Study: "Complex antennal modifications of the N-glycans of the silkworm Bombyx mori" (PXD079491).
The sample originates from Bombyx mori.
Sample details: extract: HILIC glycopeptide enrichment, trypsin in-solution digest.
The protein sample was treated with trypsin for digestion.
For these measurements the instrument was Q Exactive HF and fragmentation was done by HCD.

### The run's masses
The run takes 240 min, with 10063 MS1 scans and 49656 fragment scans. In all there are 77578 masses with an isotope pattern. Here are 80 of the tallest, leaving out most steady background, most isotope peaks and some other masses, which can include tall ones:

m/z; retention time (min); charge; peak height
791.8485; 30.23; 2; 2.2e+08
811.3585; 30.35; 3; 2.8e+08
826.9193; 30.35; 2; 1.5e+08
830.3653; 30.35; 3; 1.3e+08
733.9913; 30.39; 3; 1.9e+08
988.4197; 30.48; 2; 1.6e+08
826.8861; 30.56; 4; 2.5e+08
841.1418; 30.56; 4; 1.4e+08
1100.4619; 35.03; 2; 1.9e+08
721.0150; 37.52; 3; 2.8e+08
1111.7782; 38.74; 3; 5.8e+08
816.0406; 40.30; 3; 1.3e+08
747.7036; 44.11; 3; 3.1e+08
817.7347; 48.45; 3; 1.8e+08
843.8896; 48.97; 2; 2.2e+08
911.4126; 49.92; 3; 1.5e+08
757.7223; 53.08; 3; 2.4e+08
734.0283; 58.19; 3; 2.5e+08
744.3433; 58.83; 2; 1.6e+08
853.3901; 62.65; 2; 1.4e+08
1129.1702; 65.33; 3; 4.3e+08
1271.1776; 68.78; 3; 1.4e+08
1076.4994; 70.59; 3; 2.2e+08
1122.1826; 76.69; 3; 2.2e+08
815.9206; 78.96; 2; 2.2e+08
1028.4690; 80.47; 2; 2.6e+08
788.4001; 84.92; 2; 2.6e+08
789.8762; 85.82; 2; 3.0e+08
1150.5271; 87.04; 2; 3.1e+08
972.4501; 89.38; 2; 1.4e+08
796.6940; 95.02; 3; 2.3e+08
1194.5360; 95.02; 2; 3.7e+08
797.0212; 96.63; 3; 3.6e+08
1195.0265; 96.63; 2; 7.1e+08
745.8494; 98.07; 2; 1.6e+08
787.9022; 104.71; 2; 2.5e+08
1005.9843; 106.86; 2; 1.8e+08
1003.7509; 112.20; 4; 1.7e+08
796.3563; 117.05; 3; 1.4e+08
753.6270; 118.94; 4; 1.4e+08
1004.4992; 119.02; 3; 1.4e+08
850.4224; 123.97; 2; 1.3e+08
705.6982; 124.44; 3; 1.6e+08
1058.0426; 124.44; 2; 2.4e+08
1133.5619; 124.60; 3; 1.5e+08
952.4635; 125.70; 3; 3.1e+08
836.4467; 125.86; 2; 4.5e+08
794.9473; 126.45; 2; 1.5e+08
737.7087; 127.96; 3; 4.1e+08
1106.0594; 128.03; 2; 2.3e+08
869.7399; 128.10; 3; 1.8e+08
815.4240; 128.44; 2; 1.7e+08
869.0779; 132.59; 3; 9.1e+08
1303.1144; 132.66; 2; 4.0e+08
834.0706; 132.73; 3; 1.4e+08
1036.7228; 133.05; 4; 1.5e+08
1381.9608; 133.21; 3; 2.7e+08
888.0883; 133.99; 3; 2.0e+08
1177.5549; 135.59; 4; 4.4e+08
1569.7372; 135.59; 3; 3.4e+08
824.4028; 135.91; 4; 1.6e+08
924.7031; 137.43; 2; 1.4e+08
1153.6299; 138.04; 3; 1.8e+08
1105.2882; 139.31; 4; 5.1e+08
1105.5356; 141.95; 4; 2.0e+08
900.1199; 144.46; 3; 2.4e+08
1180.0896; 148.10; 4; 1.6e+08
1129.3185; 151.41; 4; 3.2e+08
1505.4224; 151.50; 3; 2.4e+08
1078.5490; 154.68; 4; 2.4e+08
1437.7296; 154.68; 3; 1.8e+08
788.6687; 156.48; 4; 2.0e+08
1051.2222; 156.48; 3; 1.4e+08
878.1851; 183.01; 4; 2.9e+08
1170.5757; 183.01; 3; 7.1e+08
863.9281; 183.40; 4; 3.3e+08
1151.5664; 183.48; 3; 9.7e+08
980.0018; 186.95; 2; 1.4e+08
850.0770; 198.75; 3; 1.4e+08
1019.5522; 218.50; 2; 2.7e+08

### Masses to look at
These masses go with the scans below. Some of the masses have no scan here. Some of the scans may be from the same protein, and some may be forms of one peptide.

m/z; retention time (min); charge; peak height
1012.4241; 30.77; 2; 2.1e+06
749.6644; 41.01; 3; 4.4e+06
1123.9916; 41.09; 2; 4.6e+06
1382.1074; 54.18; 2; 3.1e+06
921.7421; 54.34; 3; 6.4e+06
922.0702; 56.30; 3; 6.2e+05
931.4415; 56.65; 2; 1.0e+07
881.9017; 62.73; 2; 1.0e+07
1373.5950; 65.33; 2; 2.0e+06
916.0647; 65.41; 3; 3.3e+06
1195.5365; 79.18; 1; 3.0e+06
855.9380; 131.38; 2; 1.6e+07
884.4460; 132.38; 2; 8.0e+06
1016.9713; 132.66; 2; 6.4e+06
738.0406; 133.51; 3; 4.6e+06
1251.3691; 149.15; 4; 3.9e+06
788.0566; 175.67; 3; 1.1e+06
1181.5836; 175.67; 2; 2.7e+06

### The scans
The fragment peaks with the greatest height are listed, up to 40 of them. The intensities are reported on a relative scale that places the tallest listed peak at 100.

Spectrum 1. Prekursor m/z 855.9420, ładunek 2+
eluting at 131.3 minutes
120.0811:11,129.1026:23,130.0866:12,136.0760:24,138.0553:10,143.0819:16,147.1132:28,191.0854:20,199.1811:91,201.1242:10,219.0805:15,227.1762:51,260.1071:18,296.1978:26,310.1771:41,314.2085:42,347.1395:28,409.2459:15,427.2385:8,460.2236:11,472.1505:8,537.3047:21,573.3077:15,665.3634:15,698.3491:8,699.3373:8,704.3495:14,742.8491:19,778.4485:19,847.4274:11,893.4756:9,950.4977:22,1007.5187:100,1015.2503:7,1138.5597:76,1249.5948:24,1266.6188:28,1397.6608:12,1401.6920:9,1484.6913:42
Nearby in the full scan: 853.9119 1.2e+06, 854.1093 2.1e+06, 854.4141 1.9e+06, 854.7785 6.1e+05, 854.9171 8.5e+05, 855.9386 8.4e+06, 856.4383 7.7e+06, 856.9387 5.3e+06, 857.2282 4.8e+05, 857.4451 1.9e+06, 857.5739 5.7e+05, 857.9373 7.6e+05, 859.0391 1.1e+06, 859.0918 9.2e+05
First choice: IISMQMGGDLQQVYK (prob. 0.99)
Protein: arginine kinase (AK, K4PWX1)
Interpreted peaks: y1-18 = 129.10; y1-17 = 130.09; immonium Y = 136.08; y1 = 147.11; int SM-28 = 191.09; a2 = 199.18; int IS = 201.12; int SM = 219.08; b2 = 227.18; int MQ = 260.11; b3-18 = 296.20; y2 = 310.18; b3 = 314.21; int SMQ = 347.14; y3 = 409.25; b4-18 = 427.24; int ISMQ = 460.22; y4 = 537.30; b5 = 573.31; y5 = 665.36; y12^2 = 699.34; b6 = 704.35; y13^2 = 742.85; y6 = 778.45; precursor-17^2 = 847.43; y7 = 893.48; y8 = 950.50; y9 = 1007.52; y10 = 1138.56; y11-17 = 1249.59; y11 = 1266.62; y12 = 1397.66; b13 = 1401.69; y13 = 1484.69

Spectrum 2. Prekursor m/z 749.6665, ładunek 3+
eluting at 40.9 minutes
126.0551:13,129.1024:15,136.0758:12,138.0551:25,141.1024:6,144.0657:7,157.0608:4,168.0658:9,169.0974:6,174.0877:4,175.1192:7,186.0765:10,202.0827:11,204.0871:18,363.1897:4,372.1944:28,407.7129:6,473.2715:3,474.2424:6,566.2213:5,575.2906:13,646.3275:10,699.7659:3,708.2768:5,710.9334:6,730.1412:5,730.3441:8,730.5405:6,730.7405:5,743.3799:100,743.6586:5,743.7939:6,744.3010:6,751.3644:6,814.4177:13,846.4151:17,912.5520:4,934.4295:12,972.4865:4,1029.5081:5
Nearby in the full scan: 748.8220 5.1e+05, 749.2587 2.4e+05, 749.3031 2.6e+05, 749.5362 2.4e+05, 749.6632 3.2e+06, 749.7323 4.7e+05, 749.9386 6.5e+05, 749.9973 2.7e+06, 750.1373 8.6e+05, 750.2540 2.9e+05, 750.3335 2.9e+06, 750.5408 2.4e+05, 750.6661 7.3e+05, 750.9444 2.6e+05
First choice: NSGSGYGSSGYNSGGTAPATGNQR (prob. 0.90)
Protein: Heterogeneous nuclear ribonucleoprotein A1 (100101226, Q1HPT3)
Interpreted peaks: immonium Y = 136.08; int AP-28 = 141.10; int AP = 169.10; a2 = 174.09; y1 = 175.12; b2 = 202.08; y7-18^2 = 363.19; y7^2 = 372.19; y8^2 = 407.71; y4 = 474.24; b6 = 566.22; y5 = 575.29; y6 = 646.33; y7 = 743.38; precursor-18^3 = 743.66; y8 = 814.42; y10 = 972.49; y11 = 1029.51

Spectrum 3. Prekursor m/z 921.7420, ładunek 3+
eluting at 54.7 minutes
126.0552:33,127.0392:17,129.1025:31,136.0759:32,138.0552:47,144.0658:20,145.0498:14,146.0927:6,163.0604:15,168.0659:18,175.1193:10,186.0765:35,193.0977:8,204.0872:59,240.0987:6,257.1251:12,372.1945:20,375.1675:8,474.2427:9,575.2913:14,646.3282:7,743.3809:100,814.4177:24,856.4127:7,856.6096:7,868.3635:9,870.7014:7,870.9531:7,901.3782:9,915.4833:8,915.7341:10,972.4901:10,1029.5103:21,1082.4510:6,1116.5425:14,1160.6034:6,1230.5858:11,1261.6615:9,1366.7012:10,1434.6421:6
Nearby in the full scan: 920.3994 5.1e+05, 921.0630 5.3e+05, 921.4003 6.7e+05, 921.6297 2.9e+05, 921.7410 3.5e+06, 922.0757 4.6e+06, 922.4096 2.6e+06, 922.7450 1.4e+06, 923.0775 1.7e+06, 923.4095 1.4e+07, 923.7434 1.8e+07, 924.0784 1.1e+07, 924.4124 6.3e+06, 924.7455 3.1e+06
Compared with scan 2, the neutral mass is about 516.23 Da heavier. Shared peaks include scan 2's y4, y5, y6, y7, y7^2, y8, y10 and y11. Moved by the same mass: scan 2's b6 to 1082.45 (b10 here).
First choice: QQPYNSGSGYGSSGYNSGGTAPATGNQR (prob. 0.90)
Protein: Heterogeneous nuclear ribonucleoprotein A1 (100101226, Q1HPT3)
Interpreted peaks: immonium Y = 136.08; y1 = 175.12; b2-17 = 240.10; b2 = 257.13; y7^2 = 372.19; int PYN = 375.17; y4 = 474.24; y5 = 575.29; y6 = 646.33; y7 = 743.38; y8 = 814.42; b9-18 = 901.38; precursor-18^3 = 915.73; y10 = 972.49; y11 = 1029.51; b10 = 1082.45; y12 = 1116.54; y13 = 1230.59

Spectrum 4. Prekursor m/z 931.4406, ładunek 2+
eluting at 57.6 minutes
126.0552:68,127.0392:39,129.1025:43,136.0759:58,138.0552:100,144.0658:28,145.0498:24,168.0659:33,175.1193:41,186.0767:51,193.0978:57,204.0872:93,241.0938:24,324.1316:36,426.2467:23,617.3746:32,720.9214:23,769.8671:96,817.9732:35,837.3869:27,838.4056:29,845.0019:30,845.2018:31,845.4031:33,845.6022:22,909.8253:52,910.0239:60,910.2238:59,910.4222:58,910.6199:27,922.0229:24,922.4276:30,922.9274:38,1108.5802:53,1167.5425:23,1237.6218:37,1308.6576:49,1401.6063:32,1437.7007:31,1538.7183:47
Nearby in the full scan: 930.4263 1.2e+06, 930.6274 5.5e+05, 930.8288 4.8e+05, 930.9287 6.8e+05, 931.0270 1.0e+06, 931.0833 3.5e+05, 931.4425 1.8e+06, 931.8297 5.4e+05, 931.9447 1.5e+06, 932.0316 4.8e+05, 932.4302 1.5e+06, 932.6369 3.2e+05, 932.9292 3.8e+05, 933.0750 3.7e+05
First choice: GEHTEAEGGVYDISNKR (prob. 0.99)
Protein: arginine kinase (AK, K4PWX1)
Interpreted peaks: immonium Y = 136.08; y1 = 175.12; b3 = 324.13; y5 = 617.37; y15^2 = 838.41; precursor-18^2 = 922.43; precursor-17^2 = 922.93; y10 = 1108.58; y11 = 1237.62; y12 = 1308.66; y13 = 1437.70

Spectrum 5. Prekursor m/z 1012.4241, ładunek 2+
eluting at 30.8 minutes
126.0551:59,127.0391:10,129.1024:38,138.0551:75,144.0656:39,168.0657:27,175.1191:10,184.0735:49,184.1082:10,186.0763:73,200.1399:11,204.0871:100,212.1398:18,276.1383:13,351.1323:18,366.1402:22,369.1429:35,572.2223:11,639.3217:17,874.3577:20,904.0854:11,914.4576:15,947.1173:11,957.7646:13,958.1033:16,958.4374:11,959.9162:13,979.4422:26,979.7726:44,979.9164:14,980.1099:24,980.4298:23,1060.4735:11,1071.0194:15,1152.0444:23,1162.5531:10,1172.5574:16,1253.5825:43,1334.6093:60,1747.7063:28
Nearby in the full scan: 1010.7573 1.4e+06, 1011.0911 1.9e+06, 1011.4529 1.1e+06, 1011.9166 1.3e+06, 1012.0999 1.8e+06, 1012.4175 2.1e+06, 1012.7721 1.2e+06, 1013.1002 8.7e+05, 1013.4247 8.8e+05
First choice: M[Oxidation]KPSESGDDYEEPEHTR selected as M+1 (prob. 0.90)
Protein: Heterogeneous nuclear ribonucleoprotein A1 (100101226, Q1HPT3)
Interpreted peaks: y1 = 175.12; b2-64 = 212.14; b2 = 276.14; y5 = 639.32; y8 = 1060.47

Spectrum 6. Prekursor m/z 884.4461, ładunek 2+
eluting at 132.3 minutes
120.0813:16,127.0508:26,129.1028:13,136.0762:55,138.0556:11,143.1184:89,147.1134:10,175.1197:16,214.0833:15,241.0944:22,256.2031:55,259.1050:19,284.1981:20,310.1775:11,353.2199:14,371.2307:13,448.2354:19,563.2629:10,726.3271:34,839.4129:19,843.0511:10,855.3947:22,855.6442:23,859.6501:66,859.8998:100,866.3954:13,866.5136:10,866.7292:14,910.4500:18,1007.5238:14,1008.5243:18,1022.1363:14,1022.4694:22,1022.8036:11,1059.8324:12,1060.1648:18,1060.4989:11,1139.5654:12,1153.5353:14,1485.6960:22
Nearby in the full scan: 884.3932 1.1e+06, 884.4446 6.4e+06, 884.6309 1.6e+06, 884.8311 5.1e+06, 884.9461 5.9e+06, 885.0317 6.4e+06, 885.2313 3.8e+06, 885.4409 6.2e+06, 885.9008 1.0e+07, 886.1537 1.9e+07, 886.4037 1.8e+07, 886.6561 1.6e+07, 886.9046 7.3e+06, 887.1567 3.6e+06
First choice: [Carbamidomethyl]-IISMQMGGDLQQVYK (prob. 0.40)
Protein: arginine kinase (AK, K4PWX1), if the peptide is right
Interpreted peaks: y1-18 = 129.10; immonium Y = 136.08; a1 = 143.12; y1 = 147.11; a2 = 256.20; b2 = 284.20; y2 = 310.18; b3-18 = 353.22; b3 = 371.23; y9 = 1007.52

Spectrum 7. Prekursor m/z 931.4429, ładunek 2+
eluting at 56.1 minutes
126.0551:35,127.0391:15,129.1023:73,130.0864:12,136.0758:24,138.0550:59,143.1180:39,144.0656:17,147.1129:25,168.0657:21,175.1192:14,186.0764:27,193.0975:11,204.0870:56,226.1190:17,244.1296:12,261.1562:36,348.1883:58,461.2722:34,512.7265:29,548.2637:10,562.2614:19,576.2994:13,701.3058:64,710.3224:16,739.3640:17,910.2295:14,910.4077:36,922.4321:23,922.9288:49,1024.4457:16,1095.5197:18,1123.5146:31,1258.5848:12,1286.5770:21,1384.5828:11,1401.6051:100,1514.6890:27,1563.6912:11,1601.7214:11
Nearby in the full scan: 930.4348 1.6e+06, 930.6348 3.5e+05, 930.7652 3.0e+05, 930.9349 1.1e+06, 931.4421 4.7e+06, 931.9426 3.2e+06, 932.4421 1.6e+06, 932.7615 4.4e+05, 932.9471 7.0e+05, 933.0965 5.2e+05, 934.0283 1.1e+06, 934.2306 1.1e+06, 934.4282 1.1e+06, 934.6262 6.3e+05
First choice: RGEHTEAEGGVYDISNK (prob. 0.99)
Protein: arginine kinase (AK, K4PWX1)
Interpreted peaks: y1-18 = 129.10; y1-17 = 130.09; immonium Y = 136.08; y1 = 147.11; y2-17 = 244.13; y2 = 261.16; y3 = 348.19; y4 = 461.27; b10^2 = 512.73; b11^2 = 562.26; y5 = 576.30; b13^2 = 701.31; b6 = 710.32; y6 = 739.36; b8 = 910.41; precursor-18^2 = 922.43; precursor-17^2 = 922.93; b10 = 1024.45; a11 = 1095.52; b11 = 1123.51; a12 = 1258.58; b12 = 1286.58; b13-17 = 1384.58; b13 = 1401.61; b14 = 1514.69; b15 = 1601.72

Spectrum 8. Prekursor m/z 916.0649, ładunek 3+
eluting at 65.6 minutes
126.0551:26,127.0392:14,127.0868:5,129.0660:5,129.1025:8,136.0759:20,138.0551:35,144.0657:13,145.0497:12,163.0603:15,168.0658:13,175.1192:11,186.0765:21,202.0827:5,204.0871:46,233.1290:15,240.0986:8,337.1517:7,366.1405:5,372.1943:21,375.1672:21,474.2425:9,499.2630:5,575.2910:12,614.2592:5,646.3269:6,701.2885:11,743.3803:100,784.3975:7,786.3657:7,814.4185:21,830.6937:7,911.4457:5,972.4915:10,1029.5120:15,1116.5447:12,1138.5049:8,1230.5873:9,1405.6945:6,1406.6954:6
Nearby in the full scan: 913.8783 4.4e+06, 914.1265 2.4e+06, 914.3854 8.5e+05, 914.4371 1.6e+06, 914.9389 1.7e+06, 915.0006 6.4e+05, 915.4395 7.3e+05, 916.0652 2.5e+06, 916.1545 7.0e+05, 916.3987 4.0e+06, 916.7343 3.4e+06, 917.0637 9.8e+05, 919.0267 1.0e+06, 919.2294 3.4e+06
Against scan 3, the neutral mass is about 17.03 Da lighter. Recurring here: scan 3's y6, y7, y7^2, y8, y10, y11, y12 and y13. Shifted by that mass: scan 3's b2 to 240.10.
First choice: [Gln->pyro-Glu]-QQPYNSGSGYGSSGYNSGGTAPATGNQR (prob. 0.99)
Protein: Heterogeneous nuclear ribonucleoprotein A1 (100101226, Q1HPT3)
Interpreted peaks: immonium Y = 136.08; y1 = 175.12; int NS = 202.08; b2 = 240.10; b3 = 337.15; y7^2 = 372.19; int PYN = 375.17; y4 = 474.24; y5 = 575.29; b5 = 614.26; y6 = 646.33; b6 = 701.29; y7 = 743.38; y8 = 814.42; y10 = 972.49; y11 = 1029.51; y12 = 1116.54; y13 = 1230.59

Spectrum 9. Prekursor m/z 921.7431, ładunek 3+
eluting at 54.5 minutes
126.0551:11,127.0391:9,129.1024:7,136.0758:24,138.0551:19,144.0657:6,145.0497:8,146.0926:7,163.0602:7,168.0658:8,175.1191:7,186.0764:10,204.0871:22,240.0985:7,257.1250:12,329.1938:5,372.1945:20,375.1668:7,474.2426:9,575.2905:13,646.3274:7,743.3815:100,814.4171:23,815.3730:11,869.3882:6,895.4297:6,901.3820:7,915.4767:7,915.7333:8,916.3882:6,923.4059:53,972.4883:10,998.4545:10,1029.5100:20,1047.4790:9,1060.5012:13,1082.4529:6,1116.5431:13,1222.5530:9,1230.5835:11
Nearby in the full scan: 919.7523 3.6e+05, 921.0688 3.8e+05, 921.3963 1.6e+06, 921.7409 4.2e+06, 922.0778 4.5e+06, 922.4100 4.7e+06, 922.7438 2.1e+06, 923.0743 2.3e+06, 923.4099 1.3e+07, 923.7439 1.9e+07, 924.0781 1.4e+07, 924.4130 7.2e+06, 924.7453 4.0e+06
Same precursor as scan 3 and at about the same time. The peaks in common include that scan's y6, y7, y7^2, y8, y10, y11, y12 and y13.
First choice: QQPYNSGSGYGSSGYNSGGTAPATGNQR (prob. 0.90)
Protein: Heterogeneous nuclear ribonucleoprotein A1 (100101226, Q1HPT3)
Interpreted peaks: immonium Y = 136.08; y1 = 175.12; b2-17 = 240.10; b2 = 257.13; y7^2 = 372.19; int PYN = 375.17; y4 = 474.24; y5 = 575.29; y6 = 646.33; y7 = 743.38; y8 = 814.42; b9-18 = 901.38; precursor-18^3 = 915.73; y10 = 972.49; y11 = 1029.51; b10 = 1082.45; y12 = 1116.54; y13 = 1230.58

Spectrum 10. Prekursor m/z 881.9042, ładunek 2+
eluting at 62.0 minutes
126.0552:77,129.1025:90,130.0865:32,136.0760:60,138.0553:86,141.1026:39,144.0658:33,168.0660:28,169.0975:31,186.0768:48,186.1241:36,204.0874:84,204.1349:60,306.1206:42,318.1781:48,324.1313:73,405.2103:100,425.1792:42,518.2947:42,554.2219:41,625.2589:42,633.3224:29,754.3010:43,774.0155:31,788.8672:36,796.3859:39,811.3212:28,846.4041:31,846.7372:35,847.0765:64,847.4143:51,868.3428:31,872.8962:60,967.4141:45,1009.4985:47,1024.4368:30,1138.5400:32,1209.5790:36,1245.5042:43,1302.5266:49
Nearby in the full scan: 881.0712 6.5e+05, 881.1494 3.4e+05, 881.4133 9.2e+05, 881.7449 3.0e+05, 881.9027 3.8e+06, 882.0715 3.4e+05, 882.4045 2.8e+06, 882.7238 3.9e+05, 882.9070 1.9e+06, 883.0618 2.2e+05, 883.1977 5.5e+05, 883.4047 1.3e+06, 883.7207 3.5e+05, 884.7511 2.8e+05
First choice: not identified

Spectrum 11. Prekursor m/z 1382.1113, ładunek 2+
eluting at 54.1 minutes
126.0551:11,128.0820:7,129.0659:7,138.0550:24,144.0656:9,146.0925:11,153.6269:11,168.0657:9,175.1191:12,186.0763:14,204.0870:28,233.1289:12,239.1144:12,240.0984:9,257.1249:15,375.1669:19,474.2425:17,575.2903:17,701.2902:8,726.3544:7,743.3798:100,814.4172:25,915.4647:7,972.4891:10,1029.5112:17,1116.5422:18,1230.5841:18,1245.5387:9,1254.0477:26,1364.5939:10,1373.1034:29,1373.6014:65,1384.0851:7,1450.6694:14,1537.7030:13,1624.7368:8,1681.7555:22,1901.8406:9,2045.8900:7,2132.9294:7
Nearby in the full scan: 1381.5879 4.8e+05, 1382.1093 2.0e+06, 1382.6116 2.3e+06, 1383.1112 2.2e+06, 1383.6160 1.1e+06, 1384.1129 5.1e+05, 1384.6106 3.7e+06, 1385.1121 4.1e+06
Same neutral mass as scan 9, in a different charge state and at about the same time. Shared peaks include scan 9's y4, y5, y7, y8, y10, y11, y12 and y13.
First choice: QQPYNSGSGYGSSGYNSGGTAPATGNQR (prob. 0.99)
Protein: Heterogeneous nuclear ribonucleoprotein A1 (100101226, Q1HPT3)
Interpreted peaks: y1 = 175.12; b2-18 = 239.11; b2-17 = 240.10; b2 = 257.12; int PYN = 375.17; y4 = 474.24; y5 = 575.29; b6-17 = 701.29; y7-17 = 726.35; y7 = 743.38; y8 = 814.42; y9 = 915.46; y10 = 972.49; y11 = 1029.51; y12 = 1116.54; y13 = 1230.58; y26-17^2 = 1245.54; y26^2 = 1254.05; precursor-18^2 = 1373.10; precursor-17^2 = 1373.60; y15 = 1450.67; y16 = 1537.70; y17 = 1624.74; y18 = 1681.76; y20 = 1901.84; y22 = 2045.89; y23 = 2132.93

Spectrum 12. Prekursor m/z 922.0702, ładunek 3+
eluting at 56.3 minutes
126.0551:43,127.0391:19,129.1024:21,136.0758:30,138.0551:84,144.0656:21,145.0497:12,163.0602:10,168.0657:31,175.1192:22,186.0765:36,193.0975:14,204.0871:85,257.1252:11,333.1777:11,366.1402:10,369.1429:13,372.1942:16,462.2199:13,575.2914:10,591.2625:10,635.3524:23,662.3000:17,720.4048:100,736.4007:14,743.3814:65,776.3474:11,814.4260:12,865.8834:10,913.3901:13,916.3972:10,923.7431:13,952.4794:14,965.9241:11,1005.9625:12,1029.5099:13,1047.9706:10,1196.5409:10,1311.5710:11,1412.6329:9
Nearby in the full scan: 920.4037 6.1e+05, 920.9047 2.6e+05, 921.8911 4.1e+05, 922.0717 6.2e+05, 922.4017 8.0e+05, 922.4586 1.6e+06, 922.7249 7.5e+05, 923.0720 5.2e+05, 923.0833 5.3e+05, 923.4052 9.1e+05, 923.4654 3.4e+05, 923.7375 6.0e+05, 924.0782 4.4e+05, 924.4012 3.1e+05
First choice: QQPYN[Deamidated]SGSGYGSSGYNSGGTAPATGNQR (prob. 0.25); else QQPYNSGSGYGSSGYN[Deamidated]SGGTAPATGNQR (prob. 0.20); else QQPYNSGSGYGSSGYNSGGTAPATGNQR selected as M+1 (prob. 0.10)
Protein: Heterogeneous nuclear ribonucleoprotein A1 (100101226, Q1HPT3), if the peptide is right
Interpreted peaks for the leading candidate: immonium Y = 136.08; y1 = 175.12; b2 = 257.13; y7^2 = 372.19; y5 = 575.29; y7 = 743.38; y8 = 814.43; precursor-17^3 = 916.40; y11 = 1029.51

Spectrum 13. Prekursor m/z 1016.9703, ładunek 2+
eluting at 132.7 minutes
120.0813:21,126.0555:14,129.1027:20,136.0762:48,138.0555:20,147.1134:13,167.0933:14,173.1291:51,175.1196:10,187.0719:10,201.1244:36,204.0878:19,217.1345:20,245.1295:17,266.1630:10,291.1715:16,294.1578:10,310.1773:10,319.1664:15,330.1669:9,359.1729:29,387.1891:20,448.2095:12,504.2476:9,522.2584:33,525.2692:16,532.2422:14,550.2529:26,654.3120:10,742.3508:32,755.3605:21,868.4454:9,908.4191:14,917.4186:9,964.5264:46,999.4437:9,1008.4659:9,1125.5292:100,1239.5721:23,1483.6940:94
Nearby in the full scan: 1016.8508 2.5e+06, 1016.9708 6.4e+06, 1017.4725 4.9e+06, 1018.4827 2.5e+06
First choice: SLEGYPFNPC[Carbamidomethyl]LTESQYK (prob. 0.99)
Protein: arginine kinase (AK, K4PWX1)
Interpreted peaks: immonium F = 120.08; y1-18 = 129.10; immonium Y = 136.08; y1 = 147.11; a2 = 173.13; int EG = 187.07; b2 = 201.12; int PF-28 = 217.13; int PF = 245.13; y2 = 310.18; b3 = 330.17; int PFN = 359.17; b4 = 387.19; a5 = 522.26; y4 = 525.27; b5-18 = 532.24; b5 = 550.25; y5 = 654.31; y12^2 = 742.35; y6 = 755.36; y7 = 868.45; b8 = 908.42; precursor-17^2 = 1008.47; y9 = 1125.53; y10 = 1239.57; y12 = 1483.69

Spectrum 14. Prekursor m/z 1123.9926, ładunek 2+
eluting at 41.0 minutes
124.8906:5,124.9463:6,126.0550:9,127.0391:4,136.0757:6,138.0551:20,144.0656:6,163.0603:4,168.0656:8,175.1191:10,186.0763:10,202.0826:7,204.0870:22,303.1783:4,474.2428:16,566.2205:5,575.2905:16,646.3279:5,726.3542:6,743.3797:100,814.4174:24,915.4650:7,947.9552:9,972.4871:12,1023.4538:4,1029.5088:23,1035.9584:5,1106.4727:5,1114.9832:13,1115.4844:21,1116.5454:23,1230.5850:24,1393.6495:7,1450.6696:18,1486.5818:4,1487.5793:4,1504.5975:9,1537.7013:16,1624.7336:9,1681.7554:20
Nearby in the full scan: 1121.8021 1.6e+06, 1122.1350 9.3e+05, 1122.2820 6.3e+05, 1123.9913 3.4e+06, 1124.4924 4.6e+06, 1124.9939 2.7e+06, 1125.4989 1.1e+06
Same neutral mass as scan 2, in a different charge state and at about the same time. The peaks in common include scan 2's y1, y4, y5, y6, y7, y8, y10 and y11.
First choice: NSGSGYGSSGYNSGGTAPATGNQR (prob. 0.99)
Protein: Heterogeneous nuclear ribonucleoprotein A1 (100101226, Q1HPT3)
Interpreted peaks: immonium Y = 136.08; y1 = 175.12; b2 = 202.08; y2 = 303.18; y4 = 474.24; b6 = 566.22; y5 = 575.29; y6 = 646.33; y7-17 = 726.35; y7 = 743.38; y8 = 814.42; y9 = 915.47; y10 = 972.49; y22^2 = 1023.45; y11 = 1029.51; precursor-18^2 = 1114.98; precursor-17^2 = 1115.48; y12 = 1116.55; y13 = 1230.59; y14 = 1393.65; y15 = 1450.67; b17-18 = 1486.58; b17-17 = 1487.58; b17 = 1504.60; y16 = 1537.70; y17 = 1624.73; y18 = 1681.76

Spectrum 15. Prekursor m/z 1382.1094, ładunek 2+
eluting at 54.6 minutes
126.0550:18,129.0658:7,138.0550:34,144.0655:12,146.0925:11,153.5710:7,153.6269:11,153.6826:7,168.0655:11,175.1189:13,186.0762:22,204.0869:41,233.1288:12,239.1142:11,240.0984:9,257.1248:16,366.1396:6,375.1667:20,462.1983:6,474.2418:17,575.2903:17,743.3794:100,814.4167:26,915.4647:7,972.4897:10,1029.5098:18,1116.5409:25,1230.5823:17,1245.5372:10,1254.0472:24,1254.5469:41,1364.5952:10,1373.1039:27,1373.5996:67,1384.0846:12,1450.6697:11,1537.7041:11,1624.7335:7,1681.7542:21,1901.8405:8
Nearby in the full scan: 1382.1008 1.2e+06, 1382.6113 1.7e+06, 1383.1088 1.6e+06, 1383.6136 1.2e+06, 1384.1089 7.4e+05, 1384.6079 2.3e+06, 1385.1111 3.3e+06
The same neutral mass as scan 3, at another charge and at about the same time. The peaks in common include that scan's y4, y5, y7, y8, y10, y11, y12 and y13.
First choice: QQPYNSGSGYGSSGYNSGGTAPATGNQR (prob. 0.99)
Protein: Heterogeneous nuclear ribonucleoprotein A1 (100101226, Q1HPT3)
Interpreted peaks: y1 = 175.12; b2-18 = 239.11; b2-17 = 240.10; b2 = 257.12; int PYN = 375.17; int PYNS = 462.20; y4 = 474.24; y5 = 575.29; y7 = 743.38; y8 = 814.42; y9 = 915.46; y10 = 972.49; y11 = 1029.51; y12 = 1116.54; y13 = 1230.58; y26-17^2 = 1245.54; y26^2 = 1254.05; y26^2 M+1 = 1254.55; precursor-18^2 = 1373.10; precursor-17^2 = 1373.60; y15 = 1450.67; y16 = 1537.70; y17 = 1624.73; y18 = 1681.75; y20 = 1901.84

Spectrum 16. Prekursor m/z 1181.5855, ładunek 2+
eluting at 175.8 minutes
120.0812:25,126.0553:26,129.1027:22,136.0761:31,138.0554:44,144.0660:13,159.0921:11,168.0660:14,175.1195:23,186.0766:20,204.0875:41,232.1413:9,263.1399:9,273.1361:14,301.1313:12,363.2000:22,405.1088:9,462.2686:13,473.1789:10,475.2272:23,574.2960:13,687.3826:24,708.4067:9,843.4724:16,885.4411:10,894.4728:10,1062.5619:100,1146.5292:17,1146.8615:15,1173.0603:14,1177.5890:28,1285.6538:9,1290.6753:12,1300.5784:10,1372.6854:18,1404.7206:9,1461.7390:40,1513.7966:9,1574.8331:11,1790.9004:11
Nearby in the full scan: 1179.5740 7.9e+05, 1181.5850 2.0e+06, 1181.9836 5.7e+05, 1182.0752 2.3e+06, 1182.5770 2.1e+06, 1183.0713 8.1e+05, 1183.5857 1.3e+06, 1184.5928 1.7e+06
First choice: NWGDVDTLGNLDPAGEFVVSTR (prob. 0.99)
Protein: arginine kinase (AK, K4PWX1)
Interpreted peaks: immonium F = 120.08; immonium W = 159.09; y1 = 175.12; a2 = 273.14; b2 = 301.13; y3 = 363.20; y4 = 462.27; b4 = 473.18; y6 = 708.41; y8 = 894.47; y10 = 1062.56; precursor-17^2 = 1173.06; y11 = 1177.59; y12 = 1290.68; b12 = 1300.58; y13 = 1404.72; y14 = 1461.74; y15 = 1574.83; y17 = 1790.90

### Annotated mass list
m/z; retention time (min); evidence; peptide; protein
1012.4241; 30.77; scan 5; M[Oxidation]KPSESGDDYEEPEHTR selected as M+1; Heterogeneous nuclear ribonucleoprotein A1 (Q1HPT3)
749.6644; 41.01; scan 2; NSGSGYGSSGYNSGGTAPATGNQR; Heterogeneous nuclear ribonucleoprotein A1 (Q1HPT3)
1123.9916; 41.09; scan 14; NSGSGYGSSGYNSGGTAPATGNQR; Heterogeneous nuclear ribonucleoprotein A1 (Q1HPT3)
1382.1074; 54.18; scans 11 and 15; QQPYNSGSGYGSSGYNSGGTAPATGNQR; Heterogeneous nuclear ribonucleoprotein A1 (Q1HPT3)
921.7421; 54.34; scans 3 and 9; QQPYNSGSGYGSSGYNSGGTAPATGNQR; Heterogeneous nuclear ribonucleoprotein A1 (Q1HPT3)
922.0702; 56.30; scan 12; QQPYN[Deamidated]SGSGYGSSGYNSGGTAPATGNQR (only a guess); Heterogeneous nuclear ribonucleoprotein A1 (Q1HPT3), if the peptide is right
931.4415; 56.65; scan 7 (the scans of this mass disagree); RGEHTEAEGGVYDISNK; arginine kinase (K4PWX1)
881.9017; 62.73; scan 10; unknown; -
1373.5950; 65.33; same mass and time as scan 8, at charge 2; [Gln->pyro-Glu]-QQPYNSGSGYGSSGYNSGGTAPATGNQR; Heterogeneous nuclear ribonucleoprotein A1 (Q1HPT3)
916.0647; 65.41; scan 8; [Gln->pyro-Glu]-QQPYNSGSGYGSSGYNSGGTAPATGNQR; Heterogeneous nuclear ribonucleoprotein A1 (Q1HPT3)
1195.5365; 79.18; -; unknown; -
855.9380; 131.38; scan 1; IISMQMGGDLQQVYK; arginine kinase (K4PWX1)
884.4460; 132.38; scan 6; [Carbamidomethyl]-IISMQMGGDLQQVYK (only a guess); arginine kinase (K4PWX1), if the peptide is right
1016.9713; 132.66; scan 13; SLEGYPFNPC[Carbamidomethyl]LTESQYK; arginine kinase (K4PWX1)
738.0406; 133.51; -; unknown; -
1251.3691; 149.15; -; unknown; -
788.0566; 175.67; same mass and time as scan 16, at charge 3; NWGDVDTLGNLDPAGEFVVSTR; arginine kinase (K4PWX1)
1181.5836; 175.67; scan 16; NWGDVDTLGNLDPAGEFVVSTR; arginine kinase (K4PWX1)

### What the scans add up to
- Scans 1, 4, 7, 13 and 16: 5 peptides of arginine kinase (AK, K4PWX1). These scans cover residues 132-153, 159-175, 259-273 and 341-358 of its 385 residues. Scan 6 may belong here too.
- Scans 2, 3, 5, 8, 9, 11, 14 and 15: 3 peptides of Heterogeneous nuclear ribonucleoprotein A1 (100101226, Q1HPT3). These scans cover residues 1-17 and 287-314 of its 316 residues. Scan 12 may belong here too.